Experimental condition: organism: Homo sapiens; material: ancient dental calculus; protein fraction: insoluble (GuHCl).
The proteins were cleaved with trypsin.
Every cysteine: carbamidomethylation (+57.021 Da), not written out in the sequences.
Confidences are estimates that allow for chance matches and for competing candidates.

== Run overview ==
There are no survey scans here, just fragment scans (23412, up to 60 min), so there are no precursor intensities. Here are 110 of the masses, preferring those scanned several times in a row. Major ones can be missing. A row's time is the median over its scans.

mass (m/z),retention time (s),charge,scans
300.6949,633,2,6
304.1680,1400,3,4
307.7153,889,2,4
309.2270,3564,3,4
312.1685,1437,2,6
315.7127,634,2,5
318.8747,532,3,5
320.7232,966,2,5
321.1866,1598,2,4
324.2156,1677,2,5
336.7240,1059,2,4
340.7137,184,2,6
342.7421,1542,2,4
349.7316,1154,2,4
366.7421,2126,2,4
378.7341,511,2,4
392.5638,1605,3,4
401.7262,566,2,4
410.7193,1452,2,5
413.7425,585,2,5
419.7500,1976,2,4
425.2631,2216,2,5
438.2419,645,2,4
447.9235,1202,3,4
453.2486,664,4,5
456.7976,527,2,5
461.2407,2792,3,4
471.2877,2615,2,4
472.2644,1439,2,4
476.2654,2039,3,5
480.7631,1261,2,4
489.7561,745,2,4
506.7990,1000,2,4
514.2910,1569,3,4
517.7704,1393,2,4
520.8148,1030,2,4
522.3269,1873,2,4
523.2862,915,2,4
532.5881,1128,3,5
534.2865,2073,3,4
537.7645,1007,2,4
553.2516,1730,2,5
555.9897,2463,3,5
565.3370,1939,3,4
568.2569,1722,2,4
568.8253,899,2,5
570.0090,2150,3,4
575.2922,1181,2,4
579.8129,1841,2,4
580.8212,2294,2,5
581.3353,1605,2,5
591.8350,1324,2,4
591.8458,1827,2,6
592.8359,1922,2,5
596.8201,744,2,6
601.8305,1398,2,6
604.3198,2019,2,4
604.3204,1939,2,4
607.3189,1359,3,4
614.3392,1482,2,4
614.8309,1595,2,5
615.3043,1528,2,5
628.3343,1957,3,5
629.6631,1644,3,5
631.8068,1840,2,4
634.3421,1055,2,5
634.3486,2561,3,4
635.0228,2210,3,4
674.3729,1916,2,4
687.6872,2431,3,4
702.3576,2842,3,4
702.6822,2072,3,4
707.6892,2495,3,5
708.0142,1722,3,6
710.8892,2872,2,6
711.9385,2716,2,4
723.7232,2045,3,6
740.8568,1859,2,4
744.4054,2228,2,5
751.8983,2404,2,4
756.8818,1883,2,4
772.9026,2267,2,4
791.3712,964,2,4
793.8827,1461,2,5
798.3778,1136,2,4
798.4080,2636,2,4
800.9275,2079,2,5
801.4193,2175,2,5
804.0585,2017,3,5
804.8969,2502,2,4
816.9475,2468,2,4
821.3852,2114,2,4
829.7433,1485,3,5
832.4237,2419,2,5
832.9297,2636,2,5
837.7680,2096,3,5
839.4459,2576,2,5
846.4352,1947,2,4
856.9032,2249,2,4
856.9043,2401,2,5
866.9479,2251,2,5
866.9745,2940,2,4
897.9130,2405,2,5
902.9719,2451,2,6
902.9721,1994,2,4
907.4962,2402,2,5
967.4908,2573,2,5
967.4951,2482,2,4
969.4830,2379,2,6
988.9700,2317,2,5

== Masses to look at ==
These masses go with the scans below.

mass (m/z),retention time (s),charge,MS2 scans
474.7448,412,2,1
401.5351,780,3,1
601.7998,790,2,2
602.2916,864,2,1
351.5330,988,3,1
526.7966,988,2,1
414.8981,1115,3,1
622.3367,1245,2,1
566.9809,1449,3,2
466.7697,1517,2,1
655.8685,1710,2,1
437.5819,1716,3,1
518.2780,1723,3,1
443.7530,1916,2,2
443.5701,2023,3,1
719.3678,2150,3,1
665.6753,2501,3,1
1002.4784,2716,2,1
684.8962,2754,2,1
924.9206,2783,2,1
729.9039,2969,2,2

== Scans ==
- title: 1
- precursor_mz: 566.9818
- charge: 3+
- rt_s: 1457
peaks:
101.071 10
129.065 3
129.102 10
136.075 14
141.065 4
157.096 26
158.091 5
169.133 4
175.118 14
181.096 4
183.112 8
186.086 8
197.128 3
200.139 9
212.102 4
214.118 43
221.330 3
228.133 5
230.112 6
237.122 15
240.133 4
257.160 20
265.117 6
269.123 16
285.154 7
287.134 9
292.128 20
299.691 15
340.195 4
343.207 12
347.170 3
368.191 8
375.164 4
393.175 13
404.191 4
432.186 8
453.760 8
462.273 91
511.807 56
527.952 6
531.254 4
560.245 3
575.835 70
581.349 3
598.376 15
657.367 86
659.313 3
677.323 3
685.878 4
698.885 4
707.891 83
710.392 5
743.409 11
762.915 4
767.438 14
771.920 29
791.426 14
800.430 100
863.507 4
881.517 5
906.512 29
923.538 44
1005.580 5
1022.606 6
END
Putative peptide: VGGATYQVPVEVR[+14.0157]PGR, very low, 35%
Peak annotations: 175.12 [y1] | 598.38 [y5] | 299.69 [y5(2+)] | 923.54 [y8] | 462.27 [y8(2+)] | 1022.61 [y9] | 511.81 [y9(2+)] | 575.84 [y10(2+)] | 657.37 [y11(2+)] | 707.89 [y12(2+)] | 743.41 [y13(2+)] | 771.92 [y14(2+)] | 800.43 [y15(2+)] | 157.10 [b2] | 214.12 [b3] | 285.15 [b4] | 677.32 [b7] | 685.88 [b13(2+)] | 762.92 [b15(2+)] | 158.09 [y1-NH3] | 581.35 [y5-NH3] | 710.39 [y6-NH3] | 906.51 [y8-NH3] | 453.76 [y8-NH3(2+)] | 1005.58 [y9-NH3] | 698.89 [y12-H2O(2+)] | 791.43 [y15-H2O(2+)] | 368.19 [b5-H2O] | 531.25 [b6-H2O] | 659.31 [b7-H2O] | 129.10 [a2] | 257.16 [a4] | 129.07 [int(GA)] | 169.13 [int(VP-CO)] | 186.09 [int(GGA)] | 197.13 [int(VP)] | 200.14 [int(QV-CO)] | 212.10 [int(GAT-H2O)] | 228.13 [int(QV)] | 230.11 [int(GAT)] | 237.12 [int(TY-CO)] | 265.12 [int(TY)] | 287.13 [int(GGAT)] | 292.13 [int(YQ)] | 375.16 [int(TYQ-H2O)] | 393.18 [int(TYQ)] | 101.07 [imm(Q)] | 136.08 [imm(Y)]

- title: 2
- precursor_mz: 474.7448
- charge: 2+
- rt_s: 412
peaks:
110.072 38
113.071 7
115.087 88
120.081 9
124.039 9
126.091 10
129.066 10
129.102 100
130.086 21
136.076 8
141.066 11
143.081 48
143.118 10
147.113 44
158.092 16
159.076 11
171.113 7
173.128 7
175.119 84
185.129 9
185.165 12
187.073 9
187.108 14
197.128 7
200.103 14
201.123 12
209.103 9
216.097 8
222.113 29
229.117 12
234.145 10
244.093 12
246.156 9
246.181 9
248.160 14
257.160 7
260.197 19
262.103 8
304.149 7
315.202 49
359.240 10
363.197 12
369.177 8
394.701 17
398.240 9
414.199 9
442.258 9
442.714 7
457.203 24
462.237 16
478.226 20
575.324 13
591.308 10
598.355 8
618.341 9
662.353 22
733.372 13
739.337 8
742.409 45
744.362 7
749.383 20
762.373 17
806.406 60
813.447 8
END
Putative peptide: AAGSSIM[+15.9949]PAK, very high, 99%
Peak annotations: 147.11 [y1] | 315.20 [y3] | 462.24 [y4] | 575.32 [y5] | 662.35 [y6] | 749.38 [y7] | 806.41 [y8] | 143.08 [b2] | 200.10 [b3] | 129.10 [y1-H2O] | 130.09 [y1-NH3] | 201.12 [y2-NH3] | 398.24 [y4-CH4SO] | 598.36 [y6-CH4SO] | 742.41 [y8-CH4SO] | 394.70 [y8-H2O(2+)] | 813.45 [y9-CH4SO] | 115.09 [a2] | 216.10 [int(AGS)]

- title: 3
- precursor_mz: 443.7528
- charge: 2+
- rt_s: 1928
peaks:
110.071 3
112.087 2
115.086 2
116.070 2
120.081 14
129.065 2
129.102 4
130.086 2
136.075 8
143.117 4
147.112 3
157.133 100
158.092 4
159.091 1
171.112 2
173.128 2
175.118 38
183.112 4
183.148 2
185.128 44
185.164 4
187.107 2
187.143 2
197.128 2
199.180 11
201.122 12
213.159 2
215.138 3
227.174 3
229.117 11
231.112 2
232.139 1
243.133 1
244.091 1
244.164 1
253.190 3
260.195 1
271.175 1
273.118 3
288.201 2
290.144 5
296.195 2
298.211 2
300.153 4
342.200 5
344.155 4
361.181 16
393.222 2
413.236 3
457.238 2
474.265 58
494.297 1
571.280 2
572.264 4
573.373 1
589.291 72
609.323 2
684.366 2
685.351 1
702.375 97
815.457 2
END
Putative peptide: ALLDLADR, very high, 99%
Peak annotations: 175.12 [y1] | 290.14 [y2] | 361.18 [y3] | 474.27 [y4] | 589.29 [y5] | 702.38 [y6] | 815.46 [y7] | 185.13 [b2] | 298.21 [b3] | 413.24 [b4] | 158.09 [y1-NH3] | 273.12 [y2-NH3] | 344.16 [y3-NH3] | 457.24 [y4-NH3] | 571.28 [y5-H2O] | 572.26 [y5-NH3] | 684.37 [y6-H2O] | 685.35 [y6-NH3] | 157.13 [a2] | 199.18 [int(LL-CO)] | 201.12 [int(LD-CO)] | 227.17 [int(LL)] | 229.12 [int(LD)] | 300.15 [int(DLA)] | 342.20 [int(LLD)] | 112.09 [imm(R-NH3)]

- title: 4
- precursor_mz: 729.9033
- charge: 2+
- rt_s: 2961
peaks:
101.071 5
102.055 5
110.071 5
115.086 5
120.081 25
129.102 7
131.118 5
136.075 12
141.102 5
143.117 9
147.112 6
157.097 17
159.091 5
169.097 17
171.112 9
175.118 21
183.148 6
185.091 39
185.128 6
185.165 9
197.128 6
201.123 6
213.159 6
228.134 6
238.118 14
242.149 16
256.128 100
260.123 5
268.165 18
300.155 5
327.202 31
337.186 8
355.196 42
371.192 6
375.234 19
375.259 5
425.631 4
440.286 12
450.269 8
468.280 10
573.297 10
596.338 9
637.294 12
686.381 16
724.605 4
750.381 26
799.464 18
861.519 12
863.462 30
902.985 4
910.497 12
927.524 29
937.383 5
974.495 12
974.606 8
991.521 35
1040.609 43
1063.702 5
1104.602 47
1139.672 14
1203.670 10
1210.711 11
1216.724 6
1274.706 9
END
Putative peptide: SPAVLQLIM[+15.9949]DSLR, very high, 99%
Peak annotations: 175.12 [y1] | 375.23 [y3] | 637.29 [y5] | 750.38 [y6] | 863.46 [y7] | 991.52 [y8] | 1104.60 [y9] | 1203.67 [y10] | 1274.71 [y11] | 686.38 [y12(2+)] | 185.09 [b2] | 256.13 [b3] | 355.20 [b4] | 468.28 [b5] | 596.34 [b6] | 573.30 [y5-CH4SO] | 799.46 [y7-CH4SO] | 927.52 [y8-CH4SO] | 974.50 [y8-NH3] | 1040.61 [y9-CH4SO] | 1139.67 [y10-CH4SO] | 1210.71 [y11-CH4SO] | 238.12 [b3-H2O] | 337.19 [b4-H2O] | 450.27 [b5-H2O] | 157.10 [a2] | 228.13 [a3] | 327.20 [a4] | 440.29 [a5] | 141.10 [int(PA-CO)] | 143.12 [int(AV-CO)] | 169.10 [int(PA)] | 171.11 [int(AV)] | 185.17 [int(VL-CO)] | 201.12 [int(SL)] | 213.16 [int(VL)] | 242.15 [int(LQ)] | 268.17 [int(PAV)] | 101.07 [imm(Q)]

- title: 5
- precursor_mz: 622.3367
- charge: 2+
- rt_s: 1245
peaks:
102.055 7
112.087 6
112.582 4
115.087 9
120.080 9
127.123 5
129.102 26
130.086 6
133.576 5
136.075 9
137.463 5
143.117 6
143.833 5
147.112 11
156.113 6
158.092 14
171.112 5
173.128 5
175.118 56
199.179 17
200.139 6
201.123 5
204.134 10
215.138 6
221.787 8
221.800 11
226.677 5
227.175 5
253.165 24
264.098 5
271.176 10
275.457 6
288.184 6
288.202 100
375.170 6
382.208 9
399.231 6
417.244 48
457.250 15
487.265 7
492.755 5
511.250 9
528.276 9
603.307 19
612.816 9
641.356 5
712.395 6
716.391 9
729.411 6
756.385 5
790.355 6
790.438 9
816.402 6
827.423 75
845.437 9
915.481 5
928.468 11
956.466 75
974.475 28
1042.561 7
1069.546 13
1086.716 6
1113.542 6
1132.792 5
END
Putative peptide: TLGQQLN[+0.9840]AELR, high, 90%
Peak annotations: 175.12 [y1] | 288.20 [y2] | 417.24 [y3] | 603.31 [y5] | 716.39 [y6] | 215.14 [b2] | 528.28 [b5] | 641.36 [b6] | 756.39 [b7] | 827.42 [b8] | 956.47 [b9] | 1069.55 [b10] | 158.09 [y1-NH3] | 271.18 [y2-NH3] | 399.23 [y3-H2O] | 382.21 [b4-H2O] | 511.25 [b5-NH3] | 928.47 [a9] | 143.12 [int(LG-CO)] | 171.11 [int(LG)] | 102.06 [imm(E)] | 112.09 [imm(R-NH3)]

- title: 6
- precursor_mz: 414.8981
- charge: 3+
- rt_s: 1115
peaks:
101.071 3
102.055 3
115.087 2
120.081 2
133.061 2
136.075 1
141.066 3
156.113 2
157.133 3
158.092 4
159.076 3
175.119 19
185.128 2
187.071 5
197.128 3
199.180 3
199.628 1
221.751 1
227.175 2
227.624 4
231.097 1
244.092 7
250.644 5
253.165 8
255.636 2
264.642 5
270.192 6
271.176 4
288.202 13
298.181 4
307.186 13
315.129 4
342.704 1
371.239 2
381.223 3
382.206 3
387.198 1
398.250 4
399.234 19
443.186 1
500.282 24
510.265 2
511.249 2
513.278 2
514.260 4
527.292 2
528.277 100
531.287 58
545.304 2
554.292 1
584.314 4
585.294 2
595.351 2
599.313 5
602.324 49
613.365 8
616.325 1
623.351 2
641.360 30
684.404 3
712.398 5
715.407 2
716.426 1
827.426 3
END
Putative peptide: TLGQQLANELR, moderate, 70%
Peak annotations: 175.12 [y1] | 288.20 [y2] | 531.29 [y4] | 602.32 [y5] | 715.41 [y6] | 528.28 [b5] | 641.36 [b6] | 712.40 [b7] | 158.09 [y1-NH3] | 270.19 [y2-H2O] | 271.18 [y2-NH3] | 399.23 [y3-H2O] | 513.28 [y4-H2O] | 514.26 [y4-NH3] | 584.31 [y5-H2O] | 585.29 [y5-NH3] | 197.13 [b2-H2O] | 382.21 [b4-H2O] | 510.27 [b5-H2O] | 511.25 [b5-NH3] | 623.35 [b6-H2O] | 500.28 [a5] | 613.37 [a6] | 684.40 [a7] | 157.13 [int(LA-CO)] | 185.13 [int(LA)] | 244.09 [int(NE)] | 315.13 [int(ANE)] | 101.07 [imm(Q)] | 102.06 [imm(E)]

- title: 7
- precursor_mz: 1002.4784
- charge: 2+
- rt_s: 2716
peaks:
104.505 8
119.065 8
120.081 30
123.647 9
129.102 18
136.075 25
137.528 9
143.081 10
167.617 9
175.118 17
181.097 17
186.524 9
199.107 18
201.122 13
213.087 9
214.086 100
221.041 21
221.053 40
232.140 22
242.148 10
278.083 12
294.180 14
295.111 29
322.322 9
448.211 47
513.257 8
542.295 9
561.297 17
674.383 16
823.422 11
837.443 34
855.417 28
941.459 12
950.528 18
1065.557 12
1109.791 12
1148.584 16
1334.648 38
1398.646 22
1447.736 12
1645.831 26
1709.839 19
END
Putative peptide: YMPTLGEM[+15.9949]DIYLISEGR, very high, 99%
Peak annotations: 175.12 [y1] | 232.14 [y2] | 448.21 [y4] | 561.30 [y5] | 674.38 [y6] | 837.44 [y7] | 950.53 [y8] | 1065.56 [y9] | 1398.65 [y12] | 1709.84 [y15] | 855.42 [y15(2+)] | 295.11 [b2] | 1148.58 [y10-CH4SO] | 1334.65 [y12-CH4SO] | 1447.74 [y13-CH4SO] | 1645.83 [y15-CH4SO] | 823.42 [y15-CH4SO(2+)] | 136.08 [imm(Y)]

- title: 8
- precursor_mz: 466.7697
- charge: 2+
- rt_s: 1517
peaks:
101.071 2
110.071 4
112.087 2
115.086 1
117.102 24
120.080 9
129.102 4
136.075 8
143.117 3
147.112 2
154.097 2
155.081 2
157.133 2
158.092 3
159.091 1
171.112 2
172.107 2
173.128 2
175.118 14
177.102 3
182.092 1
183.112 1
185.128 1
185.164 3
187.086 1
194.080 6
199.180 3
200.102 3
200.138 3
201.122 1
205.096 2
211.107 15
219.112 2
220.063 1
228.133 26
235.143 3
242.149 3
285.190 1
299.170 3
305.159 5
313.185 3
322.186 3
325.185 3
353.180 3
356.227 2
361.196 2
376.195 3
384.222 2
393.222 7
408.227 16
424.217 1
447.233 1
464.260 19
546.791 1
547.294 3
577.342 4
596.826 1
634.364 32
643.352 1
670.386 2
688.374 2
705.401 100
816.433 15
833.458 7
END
Putative peptide: VQAGLAAFR, very high, 99%
Peak annotations: 175.12 [y1] | 322.19 [y2] | 393.22 [y3] | 464.26 [y4] | 577.34 [y5] | 634.36 [y6] | 705.40 [y7] | 833.46 [y8] | 228.13 [b2] | 299.17 [b3] | 158.09 [y1-NH3] | 305.16 [y2-NH3] | 376.20 [y3-NH3] | 447.23 [y4-NH3] | 688.37 [y7-NH3] | 816.43 [y8-NH3] | 211.11 [b2-NH3] | 200.14 [a2] | 143.12 [int(GL-CO)] | 157.13 [int(LA-CO)] | 171.11 [int(GL)] | 172.11 [int(QA-CO)] | 185.13 [int(LA)] | 200.10 [int(QA)] | 219.11 [int(AF)] | 242.15 [int(AGL)] | 313.19 [int(AGLA)] | 101.07 [imm(Q)] | 112.09 [imm(R-NH3)] | 120.08 [imm(F)]

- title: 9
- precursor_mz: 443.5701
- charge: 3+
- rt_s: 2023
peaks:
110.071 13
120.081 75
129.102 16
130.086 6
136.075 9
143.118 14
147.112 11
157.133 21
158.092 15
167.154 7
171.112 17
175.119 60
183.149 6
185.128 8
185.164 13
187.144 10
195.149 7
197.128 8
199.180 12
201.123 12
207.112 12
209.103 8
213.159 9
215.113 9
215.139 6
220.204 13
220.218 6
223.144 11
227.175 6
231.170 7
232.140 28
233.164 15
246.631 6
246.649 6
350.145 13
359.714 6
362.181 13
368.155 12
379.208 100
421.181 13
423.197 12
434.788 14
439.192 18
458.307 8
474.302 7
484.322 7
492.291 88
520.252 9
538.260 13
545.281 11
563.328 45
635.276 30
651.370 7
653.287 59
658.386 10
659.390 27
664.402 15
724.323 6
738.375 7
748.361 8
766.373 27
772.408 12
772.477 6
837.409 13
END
Putative peptide: ETHAVDIALFGR, very high, 99%
Peak annotations: 175.12 [y1] | 232.14 [y2] | 379.21 [y3] | 492.29 [y4] | 246.65 [y4(2+)] | 563.33 [y5] | 368.16 [b3] | 439.19 [b4] | 538.26 [b5] | 653.29 [b6] | 766.37 [b7] | 837.41 [b8] | 158.09 [y1-NH3] | 215.11 [y2-NH3] | 362.18 [y3-NH3] | 659.39 [y6-NH3] | 350.15 [b3-H2O] | 421.18 [b4-H2O] | 520.25 [b5-H2O] | 635.28 [b6-H2O] | 748.36 [b7-H2O] | 738.38 [a7] | 143.12 [int(AV-CO)] | 157.13 [int(IA-CO)] | 171.11 [int(AV)] | 185.13 [int(IA)] | 209.10 [int(HA)] | 423.20 [int(HAVD)] | 110.07 [imm(H)] | 120.08 [imm(F)]

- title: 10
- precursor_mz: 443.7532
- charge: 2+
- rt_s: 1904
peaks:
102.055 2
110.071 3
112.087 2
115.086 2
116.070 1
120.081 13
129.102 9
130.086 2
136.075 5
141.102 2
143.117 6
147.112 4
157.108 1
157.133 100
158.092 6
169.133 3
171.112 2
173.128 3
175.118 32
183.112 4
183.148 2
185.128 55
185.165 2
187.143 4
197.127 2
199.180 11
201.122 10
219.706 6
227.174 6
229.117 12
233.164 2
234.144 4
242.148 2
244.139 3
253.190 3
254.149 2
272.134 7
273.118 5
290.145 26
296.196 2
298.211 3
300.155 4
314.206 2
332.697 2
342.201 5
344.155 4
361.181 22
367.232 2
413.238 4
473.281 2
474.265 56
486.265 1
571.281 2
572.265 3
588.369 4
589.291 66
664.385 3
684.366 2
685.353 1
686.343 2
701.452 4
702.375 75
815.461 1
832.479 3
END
The same precursor as scan 3 and at about the same time. Recurring here: that scan's b4, y1, y2, y3, y4, y5, y6 and y7.
Putative peptide: ALLDLADR, very high, 99%
Peak annotations: 175.12 [y1] | 290.15 [y2] | 361.18 [y3] | 474.27 [y4] | 589.29 [y5] | 702.38 [y6] | 815.46 [y7] | 185.13 [b2] | 298.21 [b3] | 413.24 [b4] | 157.11 [y1-H2O] | 158.09 [y1-NH3] | 272.13 [y2-H2O] | 273.12 [y2-NH3] | 344.16 [y3-NH3] | 571.28 [y5-H2O] | 572.27 [y5-NH3] | 684.37 [y6-H2O] | 685.35 [y6-NH3] | 157.13 [a2] | 199.18 [int(LL-CO)] | 201.12 [int(LD-CO)] | 227.17 [int(LL)] | 229.12 [int(LD)] | 300.16 [int(DLA)] | 342.20 [int(LLD)] | 112.09 [imm(R-NH3)]

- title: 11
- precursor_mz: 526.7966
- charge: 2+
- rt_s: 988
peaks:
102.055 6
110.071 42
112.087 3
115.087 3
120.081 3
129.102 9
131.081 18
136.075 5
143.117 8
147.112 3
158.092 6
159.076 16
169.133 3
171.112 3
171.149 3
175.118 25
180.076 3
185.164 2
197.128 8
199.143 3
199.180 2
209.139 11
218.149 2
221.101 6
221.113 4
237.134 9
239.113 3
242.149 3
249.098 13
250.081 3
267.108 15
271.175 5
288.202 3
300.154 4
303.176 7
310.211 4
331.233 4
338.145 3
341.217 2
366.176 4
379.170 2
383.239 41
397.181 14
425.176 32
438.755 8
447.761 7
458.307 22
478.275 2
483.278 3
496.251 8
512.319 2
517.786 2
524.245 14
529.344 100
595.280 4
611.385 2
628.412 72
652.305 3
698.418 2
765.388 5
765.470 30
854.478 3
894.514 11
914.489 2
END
Putative peptide: SAEHVAGLLR, very high, 99%
Peak annotations: 175.12 [y1] | 288.20 [y2] | 458.31 [y4] | 529.34 [y5] | 628.41 [y6] | 765.47 [y7] | 383.24 [y7(2+)] | 894.51 [y8] | 447.76 [y8(2+)] | 483.28 [y9(2+)] | 159.08 [b2] | 425.18 [b4] | 524.25 [b5] | 595.28 [b6] | 652.31 [b7] | 765.39 [b8] | 158.09 [y1-NH3] | 271.18 [y2-NH3] | 512.32 [y5-NH3] | 611.39 [y6-NH3] | 438.76 [y8-H2O(2+)] | 131.08 [a2] | 397.18 [a4] | 496.25 [a5] | 517.79 [parent-H2O(2+)] | 143.12 [int(VA-CO)] | 171.11 [int(VA)] | 209.14 [int(HV-CO)] | 237.13 [int(HV)] | 239.11 [int(EH-CO)] | 242.15 [int(AGL)] | 249.10 [int(EH-H2O)] | 267.11 [int(EH)] | 338.15 [int(AEH)] | 341.22 [int(VAGL)] | 366.18 [int(EHV)] | 102.06 [imm(E)] | 110.07 [imm(H)] | 112.09 [imm(R-NH3)]

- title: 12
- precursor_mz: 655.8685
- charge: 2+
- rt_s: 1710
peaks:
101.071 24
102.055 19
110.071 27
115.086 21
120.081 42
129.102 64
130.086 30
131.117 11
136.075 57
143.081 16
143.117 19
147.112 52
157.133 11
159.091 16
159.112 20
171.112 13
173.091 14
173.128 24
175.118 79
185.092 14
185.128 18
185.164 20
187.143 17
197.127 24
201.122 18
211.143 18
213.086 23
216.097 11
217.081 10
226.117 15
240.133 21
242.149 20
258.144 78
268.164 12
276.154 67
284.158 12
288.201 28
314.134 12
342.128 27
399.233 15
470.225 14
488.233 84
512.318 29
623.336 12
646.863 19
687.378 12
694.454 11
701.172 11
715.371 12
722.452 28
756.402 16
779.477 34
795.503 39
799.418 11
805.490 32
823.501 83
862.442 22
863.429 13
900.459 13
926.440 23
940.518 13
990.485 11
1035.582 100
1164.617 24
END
Putative peptide: RLELPLTPDEK, very high, 99%
Peak annotations: 147.11 [y1] | 276.15 [y2] | 488.23 [y4] | 799.42 [y7] | 399.23 [b3] | 512.32 [b4] | 722.45 [b6] | 823.50 [b7] | 1035.58 [b9] | 1164.62 [b10] | 129.10 [y1-H2O] | 130.09 [y1-NH3] | 258.14 [y2-H2O] | 470.23 [y4-H2O] | 805.49 [b7-H2O] | 694.45 [a6] | 795.50 [a7] | 646.86 [parent-H2O(2+)] | 314.13 [int(TPD)] | 342.13 [int(PDE)] | 102.06 [imm(E)]

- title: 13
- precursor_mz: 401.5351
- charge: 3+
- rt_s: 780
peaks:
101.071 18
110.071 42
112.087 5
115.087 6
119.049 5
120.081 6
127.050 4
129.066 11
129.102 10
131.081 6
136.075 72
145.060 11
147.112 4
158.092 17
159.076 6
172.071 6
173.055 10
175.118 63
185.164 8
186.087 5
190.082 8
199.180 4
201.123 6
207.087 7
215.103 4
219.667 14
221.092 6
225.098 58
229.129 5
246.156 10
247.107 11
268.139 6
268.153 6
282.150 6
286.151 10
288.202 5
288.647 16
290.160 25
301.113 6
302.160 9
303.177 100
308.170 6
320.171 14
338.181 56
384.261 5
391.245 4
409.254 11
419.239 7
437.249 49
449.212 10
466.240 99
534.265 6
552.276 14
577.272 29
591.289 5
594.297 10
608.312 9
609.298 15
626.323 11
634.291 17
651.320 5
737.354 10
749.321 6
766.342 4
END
Putative peptide: HSLVDGQYGAR, very high, 99%
Peak annotations: 175.12 [y1] | 246.16 [y2] | 303.18 [y3] | 466.24 [y4] | 594.30 [y5] | 651.32 [y6] | 766.34 [y7] | 225.10 [b2] | 338.18 [b3] | 437.25 [b4] | 552.28 [b5] | 609.30 [b6] | 737.35 [b7] | 158.09 [y1-NH3] | 229.13 [y2-NH3] | 286.15 [y3-NH3] | 449.21 [y4-NH3] | 577.27 [y5-NH3] | 634.29 [y6-NH3] | 749.32 [y7-NH3] | 207.09 [b2-H2O] | 320.17 [b3-H2O] | 419.24 [b4-H2O] | 534.27 [b5-H2O] | 591.29 [b6-H2O] | 409.25 [a4] | 129.07 [int(GA)] | 145.06 [int(DG-CO)] | 173.06 [int(DG)] | 186.09 [int(GQ)] | 201.12 [int(SL)] | 215.10 [int(VD)] | 221.09 [int(YG)] | 301.11 [int(DGQ)] | 101.07 [imm(Q)] | 110.07 [imm(H)] | 112.09 [imm(R-NH3)] | 136.08 [imm(Y)]

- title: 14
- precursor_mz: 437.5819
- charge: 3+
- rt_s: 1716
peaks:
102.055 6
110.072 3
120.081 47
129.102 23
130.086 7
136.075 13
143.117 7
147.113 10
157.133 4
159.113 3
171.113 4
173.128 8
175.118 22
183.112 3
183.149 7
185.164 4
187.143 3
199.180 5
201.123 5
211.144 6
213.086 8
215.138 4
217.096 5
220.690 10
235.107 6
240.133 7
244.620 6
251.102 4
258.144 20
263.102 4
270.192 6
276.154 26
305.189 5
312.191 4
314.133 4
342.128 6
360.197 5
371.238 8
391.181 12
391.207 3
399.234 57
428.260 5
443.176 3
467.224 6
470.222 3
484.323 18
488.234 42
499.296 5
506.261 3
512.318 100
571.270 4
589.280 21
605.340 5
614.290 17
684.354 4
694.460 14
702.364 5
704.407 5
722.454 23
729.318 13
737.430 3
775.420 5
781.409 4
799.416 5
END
The same neutral mass as scan 12, at another charge and at about the same time. The peaks in common include that scan's b3, b4, b6, y1, y2, y4 and y7.
Putative peptide: RLELPLTPDEK, very high, 99%
Peak annotations: 147.11 [y1] | 276.15 [y2] | 391.18 [y3] | 488.23 [y4] | 244.62 [y4(2+)] | 589.28 [y5] | 702.36 [y6] | 799.42 [y7] | 270.19 [b2] | 399.23 [b3] | 512.32 [b4] | 305.19 [b5(2+)] | 722.45 [b6] | 129.10 [y1-H2O] | 130.09 [y1-NH3] | 258.14 [y2-H2O] | 470.22 [y4-H2O] | 571.27 [y5-H2O] | 684.35 [y6-H2O] | 781.41 [y7-H2O] | 391.21 [y7-H2O(2+)] | 371.24 [a3] | 484.32 [a4] | 694.46 [a6] | 183.15 [int(LP-CO)] | 187.14 [int(LT-CO)] | 211.14 [int(LP)] | 213.09 [int(PD)] | 215.14 [int(LT)] | 312.19 [int(PLT)] | 314.13 [int(TPD)] | 342.13 [int(PDE)] | 443.18 [int(TPDE)] | 102.06 [imm(E)]

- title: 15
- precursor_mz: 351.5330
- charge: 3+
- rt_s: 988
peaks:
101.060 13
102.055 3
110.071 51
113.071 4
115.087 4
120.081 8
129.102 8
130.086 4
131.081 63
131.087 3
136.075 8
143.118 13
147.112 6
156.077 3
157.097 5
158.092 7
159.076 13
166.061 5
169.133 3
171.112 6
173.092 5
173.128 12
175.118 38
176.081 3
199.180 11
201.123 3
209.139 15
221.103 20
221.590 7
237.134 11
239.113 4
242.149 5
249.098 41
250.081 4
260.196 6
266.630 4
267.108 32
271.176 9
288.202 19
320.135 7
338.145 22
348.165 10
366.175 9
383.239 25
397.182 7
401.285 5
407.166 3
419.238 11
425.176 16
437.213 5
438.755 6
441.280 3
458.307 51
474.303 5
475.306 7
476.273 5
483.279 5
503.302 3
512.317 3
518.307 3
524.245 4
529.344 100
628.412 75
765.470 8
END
The same neutral mass as scan 11, at another charge and at about the same time. The peaks in common include scan 11's y1, y2, y4, y5, y6, y7, y7(2+) and y9(2+).
Putative peptide: SAEHVAGLLR, very high, 99%
Peak annotations: 175.12 [y1] | 288.20 [y2] | 401.29 [y3] | 458.31 [y4] | 529.34 [y5] | 628.41 [y6] | 765.47 [y7] | 383.24 [y7(2+)] | 483.28 [y9(2+)] | 159.08 [b2] | 425.18 [b4] | 524.25 [b5] | 158.09 [y1-NH3] | 271.18 [y2-NH3] | 441.28 [y4-NH3] | 512.32 [y5-NH3] | 438.76 [y8-H2O(2+)] | 407.17 [b4-H2O] | 131.08 [a2] | 397.18 [a4] | 143.12 [int(VA-CO)] | 171.11 [int(VA)] | 209.14 [int(HV-CO)] | 237.13 [int(HV)] | 239.11 [int(EH-CO)] | 242.15 [int(AGL)] | 249.10 [int(EH-H2O)] | 267.11 [int(EH)] | 320.14 [int(AEH-H2O)] | 338.15 [int(AEH)] | 348.17 [int(EHV-H2O)] | 366.18 [int(EHV)] | 437.21 [int(AEHV)] | 102.06 [imm(E)] | 110.07 [imm(H)]

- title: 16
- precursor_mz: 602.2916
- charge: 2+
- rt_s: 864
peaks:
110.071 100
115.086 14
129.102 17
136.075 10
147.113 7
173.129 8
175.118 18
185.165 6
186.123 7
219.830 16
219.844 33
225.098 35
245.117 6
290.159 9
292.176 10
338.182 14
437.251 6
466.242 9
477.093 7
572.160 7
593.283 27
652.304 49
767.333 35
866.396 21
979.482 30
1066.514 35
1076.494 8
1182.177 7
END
Relative to scan 13, this peptide measures about 0.99 Da heavier. Shared peaks include scan 13's b2, b3, b4, y1 and y4. Moved by the same mass: scan 13's y6 to 652.30, y7 to 767.33.
Putative peptide: HSLVDGQ[+0.9840]YGAR, high, 95%
Peak annotations: 175.12 [y1] | 466.24 [y4] | 652.30 [y6] | 767.33 [y7] | 866.40 [y8] | 979.48 [y9] | 1066.51 [y10] | 225.10 [b2] | 338.18 [b3] | 437.25 [b4] | 593.28 [parent-H2O(2+)] | 110.07 [imm(H)] | 136.08 [imm(Y)]

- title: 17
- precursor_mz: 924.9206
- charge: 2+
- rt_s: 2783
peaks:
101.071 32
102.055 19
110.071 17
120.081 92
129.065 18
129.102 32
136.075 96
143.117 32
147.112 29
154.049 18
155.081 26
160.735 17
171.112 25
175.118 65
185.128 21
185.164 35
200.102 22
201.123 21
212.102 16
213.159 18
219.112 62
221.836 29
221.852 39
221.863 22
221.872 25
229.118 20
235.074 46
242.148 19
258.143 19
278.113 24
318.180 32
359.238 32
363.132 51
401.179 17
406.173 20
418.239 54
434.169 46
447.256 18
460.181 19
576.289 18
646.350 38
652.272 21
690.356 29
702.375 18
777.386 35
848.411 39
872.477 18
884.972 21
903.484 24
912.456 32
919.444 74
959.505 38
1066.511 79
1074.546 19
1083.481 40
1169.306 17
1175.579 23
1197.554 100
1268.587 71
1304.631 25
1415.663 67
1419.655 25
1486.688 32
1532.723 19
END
Putative peptide: SM[+15.9949]QAFAMFASDLDAATR, very high, 99%
Peak annotations: 175.12 [y1] | 418.24 [y4] | 646.35 [y6] | 848.41 [y8] | 919.44 [y9] | 1066.51 [y10] | 1197.55 [y11] | 1268.59 [y12] | 1415.66 [y13] | 1486.69 [y14] | 235.07 [b2] | 363.13 [b3] | 434.17 [b4] | 652.27 [b6] | 406.17 [a4] | 200.10 [int(QA)] | 201.12 [int(DL-CO)] | 219.11 [int(AF)] | 229.12 [int(DL)] | 101.07 [imm(Q)] | 120.08 [imm(F)]

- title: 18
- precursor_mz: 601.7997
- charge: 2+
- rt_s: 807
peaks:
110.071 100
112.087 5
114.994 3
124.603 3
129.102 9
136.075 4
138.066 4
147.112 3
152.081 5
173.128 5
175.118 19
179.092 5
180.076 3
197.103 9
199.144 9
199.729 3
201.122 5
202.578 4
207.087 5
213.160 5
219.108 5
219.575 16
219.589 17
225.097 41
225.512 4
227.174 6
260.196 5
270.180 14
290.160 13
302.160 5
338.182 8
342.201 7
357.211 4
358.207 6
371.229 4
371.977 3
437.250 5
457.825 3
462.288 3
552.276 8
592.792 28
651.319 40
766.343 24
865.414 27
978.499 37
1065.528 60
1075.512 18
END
The same neutral mass as scan 13, at another charge and at about the same time. Shared peaks include scan 13's b2, b3, b4, b5, y1, y6 and y7.
Putative peptide: HSLVDGQYGAR, very high, 99%
Peak annotations: 175.12 [y1] | 651.32 [y6] | 766.34 [y7] | 865.41 [y8] | 978.50 [y9] | 1065.53 [y10] | 225.10 [b2] | 338.18 [b3] | 437.25 [b4] | 552.28 [b5] | 207.09 [b2-H2O] | 197.10 [a2] | 592.79 [parent-H2O(2+)] | 173.13 [int(SL-CO)] | 201.12 [int(SL)] | 213.16 [int(LV)] | 110.07 [imm(H)] | 112.09 [imm(R-NH3)] | 136.08 [imm(Y)]

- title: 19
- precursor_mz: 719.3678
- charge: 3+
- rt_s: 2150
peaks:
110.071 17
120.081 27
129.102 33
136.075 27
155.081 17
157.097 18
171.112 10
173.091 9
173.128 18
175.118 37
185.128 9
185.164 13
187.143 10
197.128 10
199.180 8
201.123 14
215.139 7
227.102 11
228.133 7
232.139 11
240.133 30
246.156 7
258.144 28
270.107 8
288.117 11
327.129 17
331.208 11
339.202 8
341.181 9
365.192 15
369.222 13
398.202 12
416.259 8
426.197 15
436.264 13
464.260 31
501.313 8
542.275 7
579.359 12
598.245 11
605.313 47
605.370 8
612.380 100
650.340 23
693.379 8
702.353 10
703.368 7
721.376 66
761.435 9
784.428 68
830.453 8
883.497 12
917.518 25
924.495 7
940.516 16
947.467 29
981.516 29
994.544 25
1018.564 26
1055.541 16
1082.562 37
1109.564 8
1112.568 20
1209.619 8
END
Putative peptide: AGVHVWAPEPGN[+0.9840]GVGDPVAVAR, very high, 99%
Peak annotations: 175.12 [y1] | 246.16 [y2] | 416.26 [y4] | 612.38 [y6] | 784.43 [y8] | 883.50 [y9] | 940.52 [y10] | 1055.54 [y11] | 1112.57 [y12] | 1209.62 [y13] | 605.31 [y13(2+)] | 228.13 [b3] | 365.19 [b4] | 464.26 [b5] | 650.34 [b6] | 721.38 [b7] | 947.47 [b9] | 703.37 [b7-H2O] | 542.28 [b11-H2O(2+)] | 436.26 [a5] | 693.38 [a7] | 129.10 [int(GV-CO)] | 155.08 [int(PG)] | 157.10 [int(GV)] | 171.11 [int(VA)] | 197.13 [int(PV)] | 227.10 [int(PE)] | 270.11 [int(PGN[+0.9840])] | 327.13 [int(PGN[+0.9840]G)] | 426.20 [int(PGN[+0.9840]GV)] | 110.07 [imm(H)]

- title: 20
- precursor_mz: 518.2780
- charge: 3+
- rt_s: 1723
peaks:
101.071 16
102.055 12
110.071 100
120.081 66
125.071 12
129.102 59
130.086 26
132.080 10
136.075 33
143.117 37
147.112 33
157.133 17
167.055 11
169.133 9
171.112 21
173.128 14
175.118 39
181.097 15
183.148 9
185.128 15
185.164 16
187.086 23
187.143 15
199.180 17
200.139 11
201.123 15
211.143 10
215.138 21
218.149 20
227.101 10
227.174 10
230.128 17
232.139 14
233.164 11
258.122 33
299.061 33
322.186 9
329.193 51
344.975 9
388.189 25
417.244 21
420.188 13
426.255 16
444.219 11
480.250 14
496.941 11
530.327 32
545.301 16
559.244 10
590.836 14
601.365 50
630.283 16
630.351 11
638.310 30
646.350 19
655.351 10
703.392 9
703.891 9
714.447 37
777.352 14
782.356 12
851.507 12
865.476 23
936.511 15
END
Putative peptide: M[+15.9949]PQDTLHLALAQAK, very high, 99%
Peak annotations: 147.11 [y1] | 218.15 [y2] | 417.24 [y4] | 530.33 [y5] | 601.37 [y6] | 714.45 [y7] | 851.51 [y8] | 426.26 [y8(2+)] | 590.84 [y11(2+)] | 703.39 [y13(2+)] | 420.19 [b7(2+)] | 129.10 [y1-H2O] | 130.09 [y1-NH3] | 200.14 [y2-H2O] | 201.12 [y2-NH3] | 646.35 [y12-NH3(2+)] | 181.10 [b2-CH4SO] | 638.31 [b6-CH4SO] | 496.94 [parent-CH4SO(3+)] | 322.19 [int(HLA)] | 101.07 [imm(Q)] | 110.07 [imm(H)] | 703.89 [y13(2+)+i]

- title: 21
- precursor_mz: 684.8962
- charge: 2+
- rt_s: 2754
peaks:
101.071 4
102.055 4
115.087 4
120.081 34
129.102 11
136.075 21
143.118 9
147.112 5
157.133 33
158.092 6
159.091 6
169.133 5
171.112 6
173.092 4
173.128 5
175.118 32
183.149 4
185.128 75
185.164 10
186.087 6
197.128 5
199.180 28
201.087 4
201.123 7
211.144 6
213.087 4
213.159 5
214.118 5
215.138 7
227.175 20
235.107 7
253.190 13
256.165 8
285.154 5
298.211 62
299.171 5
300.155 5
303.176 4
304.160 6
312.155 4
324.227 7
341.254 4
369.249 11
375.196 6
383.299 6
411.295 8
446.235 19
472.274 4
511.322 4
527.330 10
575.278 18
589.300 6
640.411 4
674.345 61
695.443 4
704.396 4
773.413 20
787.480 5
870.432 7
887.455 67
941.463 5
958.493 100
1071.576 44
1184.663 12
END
Putative peptide: ALLLANVVEAAER, very high, 99%
Peak annotations: 175.12 [y1] | 304.16 [y2] | 375.20 [y3] | 446.24 [y4] | 575.28 [y5] | 674.35 [y6] | 773.41 [y7] | 887.46 [y8] | 958.49 [y9] | 1071.58 [y10] | 1184.66 [y11] | 185.13 [b2] | 298.21 [b3] | 411.30 [b4] | 695.44 [b7] | 158.09 [y1-NH3] | 870.43 [y8-NH3] | 941.46 [y9-NH3] | 157.13 [a2] | 383.30 [a4] | 173.09 [int(EA-CO)] | 186.09 [int(AN)] | 199.18 [int(LL-CO)] | 201.09 [int(EA)] | 214.12 [int(NV)] | 227.18 [int(LL)] | 285.15 [int(ANV)] | 299.17 [int(LAN)] | 300.16 [int(VEA)] | 102.06 [imm(E)]

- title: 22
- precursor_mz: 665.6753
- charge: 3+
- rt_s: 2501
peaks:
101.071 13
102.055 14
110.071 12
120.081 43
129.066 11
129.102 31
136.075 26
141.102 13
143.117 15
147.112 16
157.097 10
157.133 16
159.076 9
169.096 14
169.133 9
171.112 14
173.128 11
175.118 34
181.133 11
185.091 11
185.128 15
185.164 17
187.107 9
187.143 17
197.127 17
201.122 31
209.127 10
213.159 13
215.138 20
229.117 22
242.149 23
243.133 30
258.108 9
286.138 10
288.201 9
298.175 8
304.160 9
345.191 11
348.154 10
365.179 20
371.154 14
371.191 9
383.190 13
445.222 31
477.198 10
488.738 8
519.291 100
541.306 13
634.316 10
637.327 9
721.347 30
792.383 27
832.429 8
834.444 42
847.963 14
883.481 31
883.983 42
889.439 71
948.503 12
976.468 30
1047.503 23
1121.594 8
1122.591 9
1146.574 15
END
Putative peptide: GALEYTTIVASPASDPAGFK, very high, 99%
Peak annotations: 147.11 [y1] | 519.29 [y5] | 634.32 [y6] | 721.35 [y7] | 792.38 [y8] | 889.44 [y9] | 445.22 [y9(2+)] | 976.47 [y10] | 488.74 [y10(2+)] | 1047.50 [y11] | 1146.57 [y12] | 129.07 [b2] | 242.15 [b3] | 371.19 [b4] | 948.50 [b9] | 129.10 [y1-H2O] | 101.07 [a2] | 141.10 [int(PA-CO)] | 143.12 [int(VA-CO)] | 157.10 [int(SP-CO)] | 157.13 [int(AL-CO)] | 159.08 [int(AS)] | 169.10 [int(PA)] | 171.11 [int(VA)] | 185.09 [int(SP)] | 185.13 [int(AL)] | 185.16 [int(IV-CO)] | 187.14 [int(TI-CO)] | 197.13 [int(TI-H2O)] | 213.16 [int(IV)] | 215.14 [int(TI)] | 243.13 [int(LE)] | 371.15 [int(PASD)] | 102.06 [imm(E)] | 120.08 [imm(F)] | 136.08 [imm(Y)]

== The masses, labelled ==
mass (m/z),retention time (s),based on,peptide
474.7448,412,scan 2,AAGSSIM[+15.9949]PAK
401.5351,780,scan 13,HSLVDGQYGAR
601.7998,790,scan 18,HSLVDGQYGAR
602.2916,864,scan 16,HSLVDGQ[+0.9840]YGAR
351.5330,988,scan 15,SAEHVAGLLR
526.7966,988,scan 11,SAEHVAGLLR
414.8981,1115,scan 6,TLGQQLANELR (uncertain)
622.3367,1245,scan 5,TLGQQLN[+0.9840]AELR
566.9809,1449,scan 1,VGGATYQVPVEVR[+14.0157]PGR (only a guess)
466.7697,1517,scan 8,VQAGLAAFR
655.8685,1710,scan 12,RLELPLTPDEK
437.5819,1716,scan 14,RLELPLTPDEK
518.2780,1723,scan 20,M[+15.9949]PQDTLHLALAQAK
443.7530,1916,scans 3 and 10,ALLDLADR
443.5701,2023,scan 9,ETHAVDIALFGR
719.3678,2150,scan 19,AGVHVWAPEPGN[+0.9840]GVGDPVAVAR
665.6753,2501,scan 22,GALEYTTIVASPASDPAGFK
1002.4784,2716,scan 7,YMPTLGEM[+15.9949]DIYLISEGR
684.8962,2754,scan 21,ALLLANVVEAAER
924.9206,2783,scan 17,SM[+15.9949]QAFAMFASDLDAATR
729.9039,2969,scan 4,SPAVLQLIM[+15.9949]DSLR